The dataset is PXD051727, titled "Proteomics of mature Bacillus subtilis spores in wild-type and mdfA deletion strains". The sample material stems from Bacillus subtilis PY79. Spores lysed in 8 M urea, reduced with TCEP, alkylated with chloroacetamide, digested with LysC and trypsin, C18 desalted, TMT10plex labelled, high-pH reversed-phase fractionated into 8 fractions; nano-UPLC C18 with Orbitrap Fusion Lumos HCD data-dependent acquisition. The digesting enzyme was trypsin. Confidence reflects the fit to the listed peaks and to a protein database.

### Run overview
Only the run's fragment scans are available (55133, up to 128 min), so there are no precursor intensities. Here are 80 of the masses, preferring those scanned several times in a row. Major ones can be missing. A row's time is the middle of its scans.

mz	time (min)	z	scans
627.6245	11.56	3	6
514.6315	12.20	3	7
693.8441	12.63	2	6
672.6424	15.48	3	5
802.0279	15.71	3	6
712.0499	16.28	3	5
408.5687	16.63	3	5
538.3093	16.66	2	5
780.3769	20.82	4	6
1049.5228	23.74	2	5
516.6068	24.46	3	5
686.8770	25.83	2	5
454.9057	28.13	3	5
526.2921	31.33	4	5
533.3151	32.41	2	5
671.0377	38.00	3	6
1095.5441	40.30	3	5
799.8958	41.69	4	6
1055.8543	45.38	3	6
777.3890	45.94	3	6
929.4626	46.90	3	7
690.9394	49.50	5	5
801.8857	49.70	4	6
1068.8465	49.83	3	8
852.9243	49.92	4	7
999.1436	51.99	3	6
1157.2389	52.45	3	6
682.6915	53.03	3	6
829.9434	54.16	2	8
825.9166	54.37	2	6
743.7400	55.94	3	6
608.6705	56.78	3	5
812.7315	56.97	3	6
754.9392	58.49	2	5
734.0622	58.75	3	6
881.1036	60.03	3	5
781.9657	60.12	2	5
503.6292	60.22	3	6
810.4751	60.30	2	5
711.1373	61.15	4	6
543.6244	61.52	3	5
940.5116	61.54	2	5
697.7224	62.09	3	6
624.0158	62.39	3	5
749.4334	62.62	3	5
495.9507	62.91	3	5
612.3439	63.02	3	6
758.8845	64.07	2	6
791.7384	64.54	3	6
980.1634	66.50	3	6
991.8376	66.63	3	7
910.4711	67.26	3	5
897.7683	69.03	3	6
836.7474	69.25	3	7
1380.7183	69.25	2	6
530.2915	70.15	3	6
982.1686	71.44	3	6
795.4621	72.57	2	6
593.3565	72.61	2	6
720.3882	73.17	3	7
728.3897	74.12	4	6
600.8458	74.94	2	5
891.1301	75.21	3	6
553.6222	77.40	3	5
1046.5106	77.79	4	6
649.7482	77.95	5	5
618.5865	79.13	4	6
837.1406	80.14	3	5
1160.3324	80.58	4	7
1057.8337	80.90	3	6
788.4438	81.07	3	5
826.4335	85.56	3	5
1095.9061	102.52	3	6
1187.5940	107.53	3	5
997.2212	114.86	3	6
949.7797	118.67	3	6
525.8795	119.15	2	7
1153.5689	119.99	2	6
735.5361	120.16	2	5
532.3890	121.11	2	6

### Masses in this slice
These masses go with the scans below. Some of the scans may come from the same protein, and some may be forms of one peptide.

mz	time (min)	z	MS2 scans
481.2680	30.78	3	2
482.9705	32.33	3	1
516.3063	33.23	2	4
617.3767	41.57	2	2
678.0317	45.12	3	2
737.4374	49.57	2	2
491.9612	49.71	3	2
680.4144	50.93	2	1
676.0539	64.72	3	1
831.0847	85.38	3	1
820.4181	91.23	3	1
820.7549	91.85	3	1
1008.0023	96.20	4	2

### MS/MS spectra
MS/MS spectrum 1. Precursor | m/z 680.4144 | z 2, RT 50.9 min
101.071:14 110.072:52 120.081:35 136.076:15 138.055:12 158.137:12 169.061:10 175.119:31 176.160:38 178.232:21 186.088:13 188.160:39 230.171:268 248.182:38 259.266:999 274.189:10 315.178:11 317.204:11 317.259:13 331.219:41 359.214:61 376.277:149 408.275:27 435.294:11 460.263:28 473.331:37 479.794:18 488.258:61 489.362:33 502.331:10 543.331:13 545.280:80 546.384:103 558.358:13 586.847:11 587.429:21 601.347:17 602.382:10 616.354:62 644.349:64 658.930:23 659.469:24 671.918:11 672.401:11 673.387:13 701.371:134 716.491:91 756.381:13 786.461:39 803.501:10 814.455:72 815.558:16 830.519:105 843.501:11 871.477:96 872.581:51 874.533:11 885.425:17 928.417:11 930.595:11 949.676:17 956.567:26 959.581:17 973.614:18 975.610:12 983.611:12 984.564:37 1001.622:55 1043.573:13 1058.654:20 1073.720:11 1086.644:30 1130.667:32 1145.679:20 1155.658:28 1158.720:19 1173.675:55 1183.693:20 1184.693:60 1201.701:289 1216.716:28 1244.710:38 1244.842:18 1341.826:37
Possible sequences:
- (+229.16)-EEGVGIGIK(+229.16) 0.99
Protein: Glyoxal reductase (yvgN, O32210)
Fragment assignments: whole tag at 230.171; a1 at 331.219; b1 at 359.214; y1 at 376.277; a2 at 460.263; b2 at 488.258; y2 at 489.362; b3 at 545.280; y3 at 546.384; a4 at 616.354; b4 at 644.349; y4 at 659.469; b5 at 701.371; y5 at 716.491; a6 at 786.461; b6 at 814.455; y6 at 815.558; b7 at 871.477; y7 at 872.581; a8 at 956.567; y8-H2O at 983.611; b8 at 984.564; y8 at 1001.622

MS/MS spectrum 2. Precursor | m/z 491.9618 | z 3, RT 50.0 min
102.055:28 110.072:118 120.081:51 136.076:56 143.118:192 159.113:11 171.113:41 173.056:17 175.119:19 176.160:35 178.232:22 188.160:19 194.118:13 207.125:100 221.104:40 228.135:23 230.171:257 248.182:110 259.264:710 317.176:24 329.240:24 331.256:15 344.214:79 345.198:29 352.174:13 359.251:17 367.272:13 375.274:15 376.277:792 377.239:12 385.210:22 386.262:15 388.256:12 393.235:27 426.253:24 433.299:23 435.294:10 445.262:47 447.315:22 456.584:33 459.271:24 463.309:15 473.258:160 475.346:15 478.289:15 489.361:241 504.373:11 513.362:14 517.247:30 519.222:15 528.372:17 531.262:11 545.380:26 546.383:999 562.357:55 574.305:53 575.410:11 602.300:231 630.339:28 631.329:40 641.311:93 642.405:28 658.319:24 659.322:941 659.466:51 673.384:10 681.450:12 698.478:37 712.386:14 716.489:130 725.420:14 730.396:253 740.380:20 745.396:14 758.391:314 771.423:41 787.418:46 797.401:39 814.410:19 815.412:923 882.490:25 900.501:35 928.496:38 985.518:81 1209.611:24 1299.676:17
Compared with scan 1, the neutral mass is about 114.05 Da heavier. Shared peaks include scan 1's y1, y2, y3, y4 and y5. Shifted by that mass: scan 1's b1 to 473.258 (b2 here), b2 to 602.300 (b3 here), b3 to 659.322 (b4 here), b4 to 758.391 (b5 here), b5 to 815.412 (b6 here).
Possible sequences:
- (+229.16)-NEEGVGIGIK(+229.16) 0.99
Protein: Glyoxal reductase (yvgN, O32210)
Fragment assignments: Imm-E at 102.055; internal GI-CO at 143.118; internal GI at 171.113; internal GIG at 228.135; whole tag at 230.171; b1 at 344.214; y1-NH3 at 359.251; y1 at 376.277; a2 at 445.262; b2 at 473.258; y2 at 489.361; y3-H2O at 528.372; y3 at 546.383; a3 at 574.305; b3 at 602.300; a4 at 631.329; b4-H2O at 641.311; b4 at 659.322; y4 at 659.466; y5 at 716.489; a5 at 730.396; b5-H2O at 740.380; b5 at 758.391; a6 at 787.418; b6-H2O at 797.401; b6 at 815.412; a7 at 900.501; b7 at 928.496; b8 at 985.518

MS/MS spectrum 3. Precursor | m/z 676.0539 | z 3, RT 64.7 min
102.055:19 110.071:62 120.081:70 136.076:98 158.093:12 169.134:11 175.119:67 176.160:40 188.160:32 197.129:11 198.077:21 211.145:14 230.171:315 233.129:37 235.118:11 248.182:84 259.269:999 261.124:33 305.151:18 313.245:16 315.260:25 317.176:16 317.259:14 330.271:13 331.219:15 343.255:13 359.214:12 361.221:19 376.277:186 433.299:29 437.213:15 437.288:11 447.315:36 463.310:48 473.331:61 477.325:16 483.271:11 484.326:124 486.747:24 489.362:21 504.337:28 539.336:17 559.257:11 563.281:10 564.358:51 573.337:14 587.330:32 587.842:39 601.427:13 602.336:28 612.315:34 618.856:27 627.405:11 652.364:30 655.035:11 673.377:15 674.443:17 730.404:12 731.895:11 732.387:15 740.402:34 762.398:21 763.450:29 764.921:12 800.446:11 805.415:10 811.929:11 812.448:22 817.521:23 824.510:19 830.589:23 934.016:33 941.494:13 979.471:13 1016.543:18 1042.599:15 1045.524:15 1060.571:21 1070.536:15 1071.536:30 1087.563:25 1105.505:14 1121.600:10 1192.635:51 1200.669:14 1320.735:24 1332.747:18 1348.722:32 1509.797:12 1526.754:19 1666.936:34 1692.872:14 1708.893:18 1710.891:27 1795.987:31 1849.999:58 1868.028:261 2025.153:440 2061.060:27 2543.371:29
Possible sequences:
- (+229.16)-ESGVAREELFITSK(+229.16) with an M+2 precursor 0.90
Protein: Glyoxal reductase (yvgN, O32210)
Fragment assignments: Imm-E at 102.055; Imm-F at 120.081; whole tag at 230.171; a1 at 331.219; b1 at 359.214; y1 at 376.277; y2 at 463.310; y3 at 564.358; b4 at 602.336; b5 at 673.377; b6-NH3 at 812.448; y5 at 824.510; b7-NH3 at 941.494; b8-NH3 at 1070.536; b8-NH3 isotope at 1071.536; b8 at 1087.563

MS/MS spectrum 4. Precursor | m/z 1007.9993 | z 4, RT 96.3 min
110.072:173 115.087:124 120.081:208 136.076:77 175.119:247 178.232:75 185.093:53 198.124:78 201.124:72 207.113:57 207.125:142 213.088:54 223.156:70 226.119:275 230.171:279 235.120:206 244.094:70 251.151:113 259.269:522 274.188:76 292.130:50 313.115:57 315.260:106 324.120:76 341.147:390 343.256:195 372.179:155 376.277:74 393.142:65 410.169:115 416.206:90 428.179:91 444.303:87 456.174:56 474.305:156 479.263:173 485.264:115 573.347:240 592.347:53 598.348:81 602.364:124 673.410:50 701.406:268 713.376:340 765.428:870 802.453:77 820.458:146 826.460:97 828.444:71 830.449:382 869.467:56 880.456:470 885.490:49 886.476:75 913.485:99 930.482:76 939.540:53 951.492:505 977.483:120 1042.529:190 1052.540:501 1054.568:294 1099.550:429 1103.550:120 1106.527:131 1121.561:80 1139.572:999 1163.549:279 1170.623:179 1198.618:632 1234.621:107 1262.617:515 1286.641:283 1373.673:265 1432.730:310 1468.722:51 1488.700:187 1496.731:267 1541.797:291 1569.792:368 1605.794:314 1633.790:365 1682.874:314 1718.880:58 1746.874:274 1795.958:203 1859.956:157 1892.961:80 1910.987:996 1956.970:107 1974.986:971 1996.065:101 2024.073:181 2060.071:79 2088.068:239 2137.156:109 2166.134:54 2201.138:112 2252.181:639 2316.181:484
Possible sequences:
- (+229.16)-ITEQEM(+15.99)EGVPHHLIDILDPQDSFSTADYQSLVR 0.99
Protein: tRNA dimethylallyltransferase (miaA, O31795)
Fragment assignments: Imm-H at 110.072; Imm-F at 120.081; Imm-Y at 136.076; y1 at 175.119; internal DP-CO at 185.093; internal PQ-CO at 198.124; internal SL at 201.124; internal PH-CO at 207.125; internal DP at 213.088; internal HL-CO at 223.156; internal PQ at 226.119; whole tag at 230.171; internal PH at 235.120; internal QD at 244.094; internal HL at 251.151; y2 at 274.188; internal YQ at 292.130; a1 at 315.260; internal DPQ at 341.147; b1 at 343.256; internal PHH at 372.179; internal PQDS at 428.179; b2 at 444.303; internal DPQD at 456.174; y4 at 474.305; internal HLID at 479.263; internal PHHL at 485.264; b3 at 573.347; internal PHHLI at 598.348; y5 at 602.364; a4 at 673.410; b4 at 701.406; internal PHHLID at 713.376; y6 at 765.428; a5 at 802.453; b5 at 830.449; y7 at 880.456; b6-CH4SO at 913.485; b14++ at 930.482; y8 at 951.492; b6 at 977.483; b7-CH4SO at 1042.529; y9 at 1052.540; b8-CH4SO at 1099.550; b7 at 1106.527; y10-H2O at 1121.561; y10 at 1139.572; b8 at 1163.549; b9-CH4SO at 1198.618; a9 at 1234.621; b9 at 1262.617; y11 at 1286.641; y12 at 1373.673; b11-CH4SO at 1432.730; y13 at 1488.700; b11 at 1496.731; b12-CH4SO at 1569.792; a12 at 1605.794; b12 at 1633.790; b13-CH4SO at 1682.874; a13 at 1718.880; b13 at 1746.874; b14-CH4SO at 1795.958; b14 at 1859.956; b15-CH4SO at 1910.987; b15-H2O at 1956.970; b15 at 1974.986; b16-CH4SO at 2024.073; a16 at 2060.071; b16 at 2088.068; b17-CH4SO at 2137.156; b17 at 2201.138; b18-CH4SO at 2252.181; b18 at 2316.181

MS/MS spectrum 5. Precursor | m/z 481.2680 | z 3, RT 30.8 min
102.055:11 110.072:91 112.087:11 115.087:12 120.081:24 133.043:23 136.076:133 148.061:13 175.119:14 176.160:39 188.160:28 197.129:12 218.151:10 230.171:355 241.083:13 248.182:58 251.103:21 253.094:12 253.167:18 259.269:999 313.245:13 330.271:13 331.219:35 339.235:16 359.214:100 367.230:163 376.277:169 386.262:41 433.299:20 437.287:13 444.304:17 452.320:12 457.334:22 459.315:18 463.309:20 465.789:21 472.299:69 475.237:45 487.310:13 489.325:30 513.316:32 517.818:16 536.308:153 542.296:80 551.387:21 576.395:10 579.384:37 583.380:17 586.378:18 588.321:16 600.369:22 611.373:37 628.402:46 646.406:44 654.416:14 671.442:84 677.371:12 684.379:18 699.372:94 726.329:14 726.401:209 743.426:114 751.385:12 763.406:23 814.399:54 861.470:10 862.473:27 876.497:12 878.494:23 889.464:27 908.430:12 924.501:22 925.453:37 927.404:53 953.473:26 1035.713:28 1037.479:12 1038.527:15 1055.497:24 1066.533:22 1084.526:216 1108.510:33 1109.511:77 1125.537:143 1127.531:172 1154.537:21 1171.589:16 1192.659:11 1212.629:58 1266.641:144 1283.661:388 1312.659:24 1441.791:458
Possible sequences:
- (+229.16)-ELRDYC(+57.02)K(+229.16) 0.99
Protein: Glyoxal reductase (yvgN, O32210)
Fragment assignments: Imm-E at 102.055; Imm-R-NH3 at 112.087; Imm-C(cam) at 133.043; Imm-Y at 136.076; whole tag at 230.171; a1 at 331.219; b1 at 359.214; y1 at 376.277; a2 at 444.304; b2 at 472.299; y2 at 536.308; y6++ at 542.296; b3-NH3 at 611.373; b3 at 628.402; y3 at 699.372; b4-NH3 at 726.401; b4 at 743.426; y4 at 814.399; b5-NH3 at 889.464; y5-NH3 at 953.473; precursor at 1441.791

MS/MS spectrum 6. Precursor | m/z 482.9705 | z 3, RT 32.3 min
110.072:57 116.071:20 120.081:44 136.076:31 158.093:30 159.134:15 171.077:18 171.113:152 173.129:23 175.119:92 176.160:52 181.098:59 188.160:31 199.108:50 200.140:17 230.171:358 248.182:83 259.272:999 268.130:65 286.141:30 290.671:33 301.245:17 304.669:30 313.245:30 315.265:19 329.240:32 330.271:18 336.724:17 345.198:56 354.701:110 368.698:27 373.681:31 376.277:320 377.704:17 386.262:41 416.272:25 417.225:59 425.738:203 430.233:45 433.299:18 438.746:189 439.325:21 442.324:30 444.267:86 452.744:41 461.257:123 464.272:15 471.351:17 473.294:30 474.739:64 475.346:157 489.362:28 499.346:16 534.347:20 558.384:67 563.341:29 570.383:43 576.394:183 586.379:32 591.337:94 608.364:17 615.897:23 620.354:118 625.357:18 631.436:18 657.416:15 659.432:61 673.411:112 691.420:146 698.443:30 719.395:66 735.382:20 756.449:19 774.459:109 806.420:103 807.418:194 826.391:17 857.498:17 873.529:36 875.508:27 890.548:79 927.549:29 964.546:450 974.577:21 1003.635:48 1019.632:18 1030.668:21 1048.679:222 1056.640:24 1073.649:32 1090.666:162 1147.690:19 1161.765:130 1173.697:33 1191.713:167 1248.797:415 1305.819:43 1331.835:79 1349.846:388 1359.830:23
Possible sequences:
- PTSLK(+229.16)DTVK(+229.16) 0.99
Protein: Glyoxal reductase (yvgN, O32210)
Fragment assignments: a2 at 171.113; b2-H2O at 181.098; b2 at 199.108; whole tag at 230.171; b3-H2O at 268.130; b3 at 286.141; y1 at 376.277; y2 at 475.346; y3-H2O at 558.384; y3 at 576.394; internal LK(+229.16)D at 586.379; y7-H2O++ at 615.897; internal TSLK(+229.16) at 659.432; y4-H2O at 673.411; y4 at 691.420; y5-H2O at 1030.668; y5 at 1048.679; y6 at 1161.765; y7 at 1248.797; y8-H2O at 1331.835; y8 at 1349.846

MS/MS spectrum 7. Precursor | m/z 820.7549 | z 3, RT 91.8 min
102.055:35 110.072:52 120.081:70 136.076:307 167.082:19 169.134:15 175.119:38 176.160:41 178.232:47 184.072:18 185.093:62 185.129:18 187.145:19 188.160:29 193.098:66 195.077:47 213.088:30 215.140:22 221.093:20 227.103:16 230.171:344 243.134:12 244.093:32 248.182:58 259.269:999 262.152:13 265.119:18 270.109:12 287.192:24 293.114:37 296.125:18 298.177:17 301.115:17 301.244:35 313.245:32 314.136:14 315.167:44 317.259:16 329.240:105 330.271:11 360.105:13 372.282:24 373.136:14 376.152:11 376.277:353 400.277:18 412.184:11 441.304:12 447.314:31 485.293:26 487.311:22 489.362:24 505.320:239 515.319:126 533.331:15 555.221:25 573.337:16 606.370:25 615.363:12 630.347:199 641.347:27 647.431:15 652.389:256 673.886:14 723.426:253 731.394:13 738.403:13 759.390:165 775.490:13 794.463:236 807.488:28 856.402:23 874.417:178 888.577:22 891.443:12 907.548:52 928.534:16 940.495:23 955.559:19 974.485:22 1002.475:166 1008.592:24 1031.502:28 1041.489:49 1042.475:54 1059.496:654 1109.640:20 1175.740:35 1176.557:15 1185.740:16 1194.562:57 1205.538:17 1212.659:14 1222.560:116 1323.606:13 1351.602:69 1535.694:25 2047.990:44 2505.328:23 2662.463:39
Possible sequences:
- (+229.16)-VWN(+0.98)EDQGYETTLAAFEK(+229.16) 0.99
Protein: Glyoxal reductase (yvgN, O32210)
Fragment assignments: Imm-E at 102.055; Imm-F at 120.081; Imm-Y at 136.076; internal LA at 185.129; internal TL-CO at 187.145; internal GY-CO at 193.098; internal TL at 215.140; internal GY at 221.093; whole tag at 230.171; internal DQ at 244.093; internal YE-CO at 265.119; internal YE at 293.114; internal DQG at 301.115; a1 at 301.244; b1 at 329.240; internal N(+0.98)ED at 360.105; internal EDQ at 373.136; y1 at 376.277; y2-H2O at 487.311; y2 at 505.320; b2 at 515.319; b3 at 630.347; y3 at 652.389; y4 at 723.426; a4 at 731.394; b4 at 759.390; y5 at 794.463; b5-H2O at 856.402; b5 at 874.417; y6 at 907.548; a6 at 974.485; b6 at 1002.475; y7 at 1008.592; a7 at 1031.502; b7-H2O at 1041.489; b7-NH3 at 1042.475; b7 at 1059.496; y8 at 1109.640; a8 at 1194.562; b8-NH3 at 1205.538; b8 at 1222.560; a9 at 1323.606; b9 at 1351.602; b11-H2O at 1535.694

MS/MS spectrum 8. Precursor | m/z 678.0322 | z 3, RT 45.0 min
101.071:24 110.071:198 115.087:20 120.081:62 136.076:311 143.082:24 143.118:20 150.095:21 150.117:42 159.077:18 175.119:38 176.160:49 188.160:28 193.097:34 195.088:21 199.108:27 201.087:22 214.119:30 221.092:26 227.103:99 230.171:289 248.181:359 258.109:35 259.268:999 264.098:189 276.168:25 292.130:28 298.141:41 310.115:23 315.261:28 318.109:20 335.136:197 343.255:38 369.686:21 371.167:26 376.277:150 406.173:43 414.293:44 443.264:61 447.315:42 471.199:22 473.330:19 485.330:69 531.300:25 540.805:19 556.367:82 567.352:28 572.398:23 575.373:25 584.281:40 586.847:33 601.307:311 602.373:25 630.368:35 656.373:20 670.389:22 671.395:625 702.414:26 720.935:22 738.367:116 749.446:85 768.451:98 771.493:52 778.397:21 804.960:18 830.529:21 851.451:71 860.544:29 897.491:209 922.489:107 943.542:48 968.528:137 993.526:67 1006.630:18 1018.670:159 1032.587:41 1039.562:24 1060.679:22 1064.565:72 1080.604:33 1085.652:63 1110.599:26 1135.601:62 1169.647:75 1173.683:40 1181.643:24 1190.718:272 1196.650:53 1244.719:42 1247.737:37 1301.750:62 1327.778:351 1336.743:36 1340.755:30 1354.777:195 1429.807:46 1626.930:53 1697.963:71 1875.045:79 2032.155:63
Possible sequences:
- (+229.16)-LAAADPEAAAAIHPNNTR 0.99
Protein: tRNA dimethylallyltransferase (miaA, O31795)
Fragment assignments: Imm-H at 110.071; y1 at 175.119; internal AAA at 214.119; whole tag at 230.171; internal AAD at 258.109; y2 at 276.168; internal PEA at 298.141; a1 at 315.261; b1 at 343.255; y6++ at 369.686; b2 at 414.293; b3 at 485.330; b4 at 556.367; y5-NH3 at 584.281; y5 at 601.307; b5 at 671.395; y6 at 738.367; b6 at 768.451; y7 at 851.451; b7 at 897.491; y8 at 922.489; b8 at 968.528; y9 at 993.526; b9 at 1039.562; y10 at 1064.565; b10 at 1110.599; y11 at 1135.601; b11 at 1181.643

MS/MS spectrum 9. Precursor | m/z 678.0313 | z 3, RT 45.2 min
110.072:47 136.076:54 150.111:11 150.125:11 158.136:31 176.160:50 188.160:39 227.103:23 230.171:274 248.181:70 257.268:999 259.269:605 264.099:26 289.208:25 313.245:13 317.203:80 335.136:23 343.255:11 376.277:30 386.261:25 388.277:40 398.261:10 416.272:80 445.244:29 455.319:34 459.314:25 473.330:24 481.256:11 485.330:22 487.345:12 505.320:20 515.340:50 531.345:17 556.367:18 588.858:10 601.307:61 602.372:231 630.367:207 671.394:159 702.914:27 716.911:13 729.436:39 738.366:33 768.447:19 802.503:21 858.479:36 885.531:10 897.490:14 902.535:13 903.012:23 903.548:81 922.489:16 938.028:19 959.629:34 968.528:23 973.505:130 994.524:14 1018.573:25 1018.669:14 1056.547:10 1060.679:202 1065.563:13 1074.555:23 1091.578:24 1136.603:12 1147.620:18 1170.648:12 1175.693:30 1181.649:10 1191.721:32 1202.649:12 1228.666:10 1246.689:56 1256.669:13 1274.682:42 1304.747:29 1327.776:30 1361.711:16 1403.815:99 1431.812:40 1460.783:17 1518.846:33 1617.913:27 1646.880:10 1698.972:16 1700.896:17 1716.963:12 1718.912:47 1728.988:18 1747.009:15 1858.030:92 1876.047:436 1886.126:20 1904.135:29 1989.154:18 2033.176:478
The same precursor as scan 8 and at about the same time. The peaks in common include scan 8's b5, b6, b7, b8, b11, y5, y6 and y8.
Possible sequences:
- (+229.16)-LAAADPEAAAAIHPNNTR 0.90
Protein: tRNA dimethylallyltransferase (miaA, O31795)
Fragment assignments: Imm-H at 110.072; whole tag at 230.171; b1 at 343.255; b3 at 485.330; b4 at 556.367; y5 at 601.307; b5 at 671.394; y6 at 738.366; b6 at 768.447; b7 at 897.490; y8 at 922.489; b8 at 968.528; b11 at 1181.649

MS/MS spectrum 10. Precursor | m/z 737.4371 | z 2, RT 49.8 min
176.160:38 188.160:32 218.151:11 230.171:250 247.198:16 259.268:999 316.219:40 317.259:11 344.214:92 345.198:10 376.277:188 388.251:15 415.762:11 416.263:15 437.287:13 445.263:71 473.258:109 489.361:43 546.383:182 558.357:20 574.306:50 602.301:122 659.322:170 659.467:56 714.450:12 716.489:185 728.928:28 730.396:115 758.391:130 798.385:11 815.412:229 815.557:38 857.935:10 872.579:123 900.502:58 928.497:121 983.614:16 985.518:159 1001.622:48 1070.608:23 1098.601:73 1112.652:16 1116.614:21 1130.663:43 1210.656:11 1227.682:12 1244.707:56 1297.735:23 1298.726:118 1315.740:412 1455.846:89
Same neutral mass as scan 2, at another charge and at about the same time. Shared peaks include that scan's b6, b7, b8, y1, y2, y3, y4 and y5.
Possible sequences:
- (+229.16)-NEEGVGIGIK(+229.16) 0.99
Protein: Glyoxal reductase (yvgN, O32210)
Fragment assignments: whole tag at 230.171; a1 at 316.219; b1 at 344.214; y1 at 376.277; a2 at 445.263; b2 at 473.258; y2 at 489.361; y3 at 546.383; a3 at 574.306; b3 at 602.301; b4 at 659.322; y4 at 659.467; y5 at 716.489; precursor-NH3++ at 728.928; a5 at 730.396; b5 at 758.391; b6-NH3 at 798.385; b6 at 815.412; y6 at 815.557; y7 at 872.579; a7 at 900.502; b7 at 928.497; y8-H2O at 983.614; b8 at 985.518; y8 at 1001.622; a9 at 1070.608; b9 at 1098.601; y9-H2O at 1112.652; y9 at 1130.663

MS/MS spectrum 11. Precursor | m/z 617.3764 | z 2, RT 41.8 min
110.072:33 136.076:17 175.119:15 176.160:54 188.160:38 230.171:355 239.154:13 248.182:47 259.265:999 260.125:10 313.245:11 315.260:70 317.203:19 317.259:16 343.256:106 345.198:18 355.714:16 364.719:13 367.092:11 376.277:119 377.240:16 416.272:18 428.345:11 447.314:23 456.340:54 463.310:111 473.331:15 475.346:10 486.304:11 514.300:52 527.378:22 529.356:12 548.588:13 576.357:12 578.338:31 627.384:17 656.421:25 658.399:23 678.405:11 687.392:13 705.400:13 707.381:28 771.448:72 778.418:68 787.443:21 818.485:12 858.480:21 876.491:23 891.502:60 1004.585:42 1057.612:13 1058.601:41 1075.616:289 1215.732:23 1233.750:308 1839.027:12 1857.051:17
Possible sequences:
- (+229.16)-LIAEDSK(+229.16) 0.99
Protein: Uncharacterized glycosyltransferase YkoT (ykoT, O34755)
Fragment assignments: whole tag at 230.171; a1 at 315.260; b1 at 343.256; y1 at 376.277; a2 at 428.345; b2 at 456.340; y2 at 463.310; b3 at 527.378; y3 at 578.338; b4 at 656.421; y4 at 707.381; b5 at 771.448; y5 at 778.418; b6 at 858.480; y6 at 891.502; precursor at 1233.750
Another precursor seems to contribute: (+229.16)-SVLEEAK(+229.16) (2+, m/z 617.38): b2 at 416.272; y2 at 447.314; b3 at 529.356; y3 at 576.357; b4 at 658.399; y4 at 705.400; b5 at 787.443; y5 at 818.485

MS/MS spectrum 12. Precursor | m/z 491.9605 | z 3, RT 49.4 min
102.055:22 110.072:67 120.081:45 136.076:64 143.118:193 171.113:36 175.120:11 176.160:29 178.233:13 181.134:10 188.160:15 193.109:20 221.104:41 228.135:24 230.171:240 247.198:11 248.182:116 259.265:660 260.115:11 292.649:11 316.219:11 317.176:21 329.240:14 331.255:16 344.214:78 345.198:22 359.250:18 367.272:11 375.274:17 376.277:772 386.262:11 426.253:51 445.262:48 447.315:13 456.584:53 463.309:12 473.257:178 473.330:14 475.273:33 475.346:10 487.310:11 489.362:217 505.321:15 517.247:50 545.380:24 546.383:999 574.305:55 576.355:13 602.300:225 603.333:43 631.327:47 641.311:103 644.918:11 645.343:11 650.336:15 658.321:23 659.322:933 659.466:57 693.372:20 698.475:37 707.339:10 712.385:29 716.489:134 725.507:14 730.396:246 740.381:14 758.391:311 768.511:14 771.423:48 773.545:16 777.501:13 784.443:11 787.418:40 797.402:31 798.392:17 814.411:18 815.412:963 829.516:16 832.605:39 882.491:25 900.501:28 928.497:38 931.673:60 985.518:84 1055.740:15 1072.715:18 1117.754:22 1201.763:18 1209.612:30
The same neutral mass as scan 10, in a different charge state and at about the same time. Recurring here: that scan's b6, b7, b8, y1, y2, y3, y4 and y5.
Possible sequences:
- (+229.16)-NEEGVGIGIK(+229.16) 0.99
Protein: Glyoxal reductase (yvgN, O32210)
Fragment assignments: Imm-E at 102.055; internal GI-CO at 143.118; internal GI at 171.113; internal GIG at 228.135; whole tag at 230.171; a1 at 316.219; b1 at 344.214; y1-NH3 at 359.250; y1 at 376.277; a2 at 445.262; b2 at 473.257; y2 at 489.362; y3 at 546.383; a3 at 574.305; b3 at 602.300; a4 at 631.327; b4-H2O at 641.311; b4 at 659.322; y4 at 659.466; y5 at 716.489; a5 at 730.396; b5-H2O at 740.381; b5 at 758.391; a6 at 787.418; b6-H2O at 797.402; b6-NH3 at 798.392; b6 at 815.412; a7 at 900.501; b7 at 928.497; b8 at 985.518

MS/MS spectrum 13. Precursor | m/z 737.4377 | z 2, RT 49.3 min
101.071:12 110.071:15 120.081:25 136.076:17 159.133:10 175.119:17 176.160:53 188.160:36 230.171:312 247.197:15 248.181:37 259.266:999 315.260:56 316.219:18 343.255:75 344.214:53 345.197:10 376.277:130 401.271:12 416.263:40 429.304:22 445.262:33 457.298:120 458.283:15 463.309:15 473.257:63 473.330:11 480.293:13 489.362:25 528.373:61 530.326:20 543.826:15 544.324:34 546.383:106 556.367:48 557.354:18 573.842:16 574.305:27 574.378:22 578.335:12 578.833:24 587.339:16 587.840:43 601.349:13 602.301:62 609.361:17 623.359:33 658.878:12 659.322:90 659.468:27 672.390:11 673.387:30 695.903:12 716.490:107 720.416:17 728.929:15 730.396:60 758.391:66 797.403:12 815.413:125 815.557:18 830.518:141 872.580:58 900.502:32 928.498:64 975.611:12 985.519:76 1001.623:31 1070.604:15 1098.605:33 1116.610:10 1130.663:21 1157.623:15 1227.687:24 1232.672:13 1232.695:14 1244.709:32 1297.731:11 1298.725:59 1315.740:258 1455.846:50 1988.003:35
Same neutral mass as scan 12, at another charge and at about the same time. The peaks in common include that scan's b6, b7, b8, y1, y2, y3, y4 and y5.
Possible sequences:
- (+229.16)-NEEGVGIGIK(+229.16) 0.99
Protein: Glyoxal reductase (yvgN, O32210)
Fragment assignments: whole tag at 230.171; a1 at 316.219; b1 at 344.214; y1 at 376.277; a2 at 445.262; b2 at 473.257; y2 at 489.362; y3-H2O at 528.373; y3 at 546.383; a3 at 574.305; b3 at 602.301; b4 at 659.322; y4 at 659.468; y5 at 716.490; precursor-NH3++ at 728.929; a5 at 730.396; b5 at 758.391; b6-H2O at 797.403; b6 at 815.413; y6 at 815.557; y7 at 872.580; a7 at 900.502; b7 at 928.498; b8 at 985.519; y8 at 1001.623; a9 at 1070.604; b9 at 1098.605; y9 at 1130.663

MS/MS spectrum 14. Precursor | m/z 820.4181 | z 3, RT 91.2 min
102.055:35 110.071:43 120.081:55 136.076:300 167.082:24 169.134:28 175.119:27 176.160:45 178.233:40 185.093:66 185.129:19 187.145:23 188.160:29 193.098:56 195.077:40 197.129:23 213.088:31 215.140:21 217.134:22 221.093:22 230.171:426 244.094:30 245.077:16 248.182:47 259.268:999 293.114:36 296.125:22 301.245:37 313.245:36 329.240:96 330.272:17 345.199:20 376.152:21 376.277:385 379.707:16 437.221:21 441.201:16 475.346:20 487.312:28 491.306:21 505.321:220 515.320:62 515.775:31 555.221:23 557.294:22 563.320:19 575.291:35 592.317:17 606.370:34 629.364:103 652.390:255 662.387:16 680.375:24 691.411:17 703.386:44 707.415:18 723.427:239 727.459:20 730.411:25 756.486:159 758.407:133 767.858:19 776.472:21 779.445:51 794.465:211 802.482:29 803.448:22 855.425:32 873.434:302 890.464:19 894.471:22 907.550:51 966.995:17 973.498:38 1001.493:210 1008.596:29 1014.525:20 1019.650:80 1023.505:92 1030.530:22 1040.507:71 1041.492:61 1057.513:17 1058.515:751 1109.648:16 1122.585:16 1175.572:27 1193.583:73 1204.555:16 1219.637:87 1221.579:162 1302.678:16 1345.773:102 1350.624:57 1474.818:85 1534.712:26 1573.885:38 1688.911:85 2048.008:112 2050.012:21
Compared with scan 7, this peptide measures about 1.01 Da lighter. The peaks in common include that scan's y1, y2, y3, y4, y5, y6, y7 and y8.
Possible sequences:
- (+229.16)-VWNEDQGYETTLAAFEK(+229.16) 0.99
Protein: Glyoxal reductase (yvgN, O32210)
Fragment assignments: Imm-E at 102.055; Imm-F at 120.081; Imm-Y at 136.076; internal LA at 185.129; internal TL-CO at 187.145; internal GY-CO at 193.098; internal TL-H2O at 197.129; internal TL at 215.140; internal GY at 221.093; whole tag at 230.171; internal NE at 244.094; internal ED at 245.077; internal YE at 293.114; a1 at 301.245; b1 at 329.240; y1 at 376.277; y2-H2O at 487.312; y2 at 505.321; b2 at 515.320; b3 at 629.364; y3 at 652.390; y4 at 723.427; a4 at 730.411; b4 at 758.407; y5 at 794.465; b5-H2O at 855.425; b5 at 873.434; y6 at 907.550; a6 at 973.498; b6 at 1001.493; y7 at 1008.596; b7-H2O at 1040.507; b7-NH3 at 1041.492; y16-NH3++ at 1057.513; b7 at 1058.515; y8 at 1109.648; a8 at 1193.583; b8-NH3 at 1204.555; b8 at 1221.579; b9 at 1350.624; b11-H2O at 1534.712

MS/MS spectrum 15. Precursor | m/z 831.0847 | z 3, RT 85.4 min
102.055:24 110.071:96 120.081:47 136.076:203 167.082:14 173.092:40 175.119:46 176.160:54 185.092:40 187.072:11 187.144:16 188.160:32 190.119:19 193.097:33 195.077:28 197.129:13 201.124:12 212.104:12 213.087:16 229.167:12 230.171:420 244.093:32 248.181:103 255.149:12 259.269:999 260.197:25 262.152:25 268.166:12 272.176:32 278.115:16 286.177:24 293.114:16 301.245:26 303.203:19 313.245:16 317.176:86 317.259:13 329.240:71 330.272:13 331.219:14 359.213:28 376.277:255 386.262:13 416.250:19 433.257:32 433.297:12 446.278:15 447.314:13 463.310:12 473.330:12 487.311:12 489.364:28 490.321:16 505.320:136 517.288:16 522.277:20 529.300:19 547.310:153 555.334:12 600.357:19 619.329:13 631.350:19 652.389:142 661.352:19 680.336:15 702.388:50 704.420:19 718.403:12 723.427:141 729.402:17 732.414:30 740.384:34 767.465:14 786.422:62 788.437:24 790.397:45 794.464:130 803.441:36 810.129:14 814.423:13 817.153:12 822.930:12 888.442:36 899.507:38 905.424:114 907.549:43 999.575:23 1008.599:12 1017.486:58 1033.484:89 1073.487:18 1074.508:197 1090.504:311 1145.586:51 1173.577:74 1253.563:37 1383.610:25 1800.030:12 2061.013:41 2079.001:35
Against scan 14, the neutral mass is about 32.00 Da heavier. Recurring here: scan 14's b1, y1, y2, y3, y4, y5, y6 and y7. Shifted by that mass: that scan's b2 to 547.310, b3 to 661.352, b4 to 790.397, b5 to 905.424, b6 to 1033.484.
Possible sequences:
- (+229.16)-VW(+31.99)NEDQGYETTLAAFEK(+229.16) 0.90
Protein: Glyoxal reductase (yvgN, O32210)
Fragment assignments: Imm-E at 102.055; Imm-F at 120.081; Imm-Y at 136.076; whole tag at 230.171; internal TLA-H2O at 268.166; internal TLA at 286.177; a1 at 301.245; b1 at 329.240; y1 at 376.277; y2-H2O at 487.311; y2 at 505.320; b2-H2O at 529.300; b2 at 547.310; y3 at 652.389; b3 at 661.352; y4 at 723.427; b4 at 790.397; y5 at 794.464; b5 at 905.424; y6 at 907.549; y7 at 1008.599; b6 at 1033.484; b7-NH3 at 1073.487; b7 at 1090.504; b8 at 1253.563

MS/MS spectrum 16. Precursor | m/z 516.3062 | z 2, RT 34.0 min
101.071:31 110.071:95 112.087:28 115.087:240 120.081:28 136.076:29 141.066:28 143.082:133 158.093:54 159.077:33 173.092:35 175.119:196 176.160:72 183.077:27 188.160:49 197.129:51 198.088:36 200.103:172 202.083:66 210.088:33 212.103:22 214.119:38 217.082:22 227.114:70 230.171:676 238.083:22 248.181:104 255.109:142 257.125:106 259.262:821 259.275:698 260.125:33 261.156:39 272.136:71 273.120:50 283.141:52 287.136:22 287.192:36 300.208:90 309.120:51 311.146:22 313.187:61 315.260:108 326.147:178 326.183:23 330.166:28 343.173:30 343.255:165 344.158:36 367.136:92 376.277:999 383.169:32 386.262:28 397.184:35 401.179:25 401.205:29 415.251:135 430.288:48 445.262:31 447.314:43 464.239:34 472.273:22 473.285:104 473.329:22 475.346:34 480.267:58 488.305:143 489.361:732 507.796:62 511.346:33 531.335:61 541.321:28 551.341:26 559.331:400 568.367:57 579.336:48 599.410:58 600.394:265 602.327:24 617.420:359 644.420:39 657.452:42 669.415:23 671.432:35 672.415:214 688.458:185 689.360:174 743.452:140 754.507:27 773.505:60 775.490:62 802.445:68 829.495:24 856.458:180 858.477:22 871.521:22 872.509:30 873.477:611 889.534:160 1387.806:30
Possible sequences:
- (+229.16)-ISEIANR 0.99
Protein: tRNA dimethylallyltransferase (miaA, O31795)
Fragment assignments: Imm-R-NH3 at 112.087; y1-NH3 at 158.093; y1 at 175.119; whole tag at 230.171; y2-NH3 at 272.136; a1 at 315.260; y3-NH3 at 343.173; b1 at 343.255; b2 at 430.288; y4 at 473.285; precursor-NH3++ at 507.796; a3 at 531.335; b3-H2O at 541.321; b3 at 559.331; y5 at 602.327; a4 at 644.420; b4 at 672.415; y6 at 689.360; b5 at 743.452

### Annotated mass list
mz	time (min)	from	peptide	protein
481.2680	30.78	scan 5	(+229.16)-ELRDYC(+57.02)K(+229.16)	yvgN
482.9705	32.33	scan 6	PTSLK(+229.16)DTVK(+229.16)	yvgN
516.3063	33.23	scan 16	(+229.16)-ISEIANR	miaA
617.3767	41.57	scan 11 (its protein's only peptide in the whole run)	(+229.16)-LIAEDSK(+229.16)	ykoT (rests on one peptide)
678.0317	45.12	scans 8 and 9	(+229.16)-LAAADPEAAAAIHPNNTR	miaA
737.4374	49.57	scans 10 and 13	(+229.16)-NEEGVGIGIK(+229.16)	yvgN
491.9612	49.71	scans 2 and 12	(+229.16)-NEEGVGIGIK(+229.16)	yvgN
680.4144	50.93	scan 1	(+229.16)-EEGVGIGIK(+229.16)	yvgN
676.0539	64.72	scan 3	(+229.16)-ESGVAREELFITSK(+229.16) with an M+2 precursor	yvgN
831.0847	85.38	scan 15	(+229.16)-VW(+31.99)NEDQGYETTLAAFEK(+229.16)	yvgN
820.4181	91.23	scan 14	(+229.16)-VWNEDQGYETTLAAFEK(+229.16)	yvgN
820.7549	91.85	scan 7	(+229.16)-VWN(+0.98)EDQGYETTLAAFEK(+229.16)	yvgN
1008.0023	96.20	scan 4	(+229.16)-ITEQEM(+15.99)EGVPHHLIDILDPQDSFSTADYQSLVR	miaA

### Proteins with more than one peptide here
- Scans 1, 2, 3, 5, 6, 7, 10, 12, 13, 14 and 15: 6 peptides of Glyoxal reductase (yvgN, O32210). These scans cover residues 2-10, 56-96 and 174-180 of its 276 residues.
- Scans 4, 8, 9 and 16: 3 peptides of tRNA dimethylallyltransferase (miaA, O31795). These scans cover residues 53-85, 88-94 and 146-163 of its 314 residues.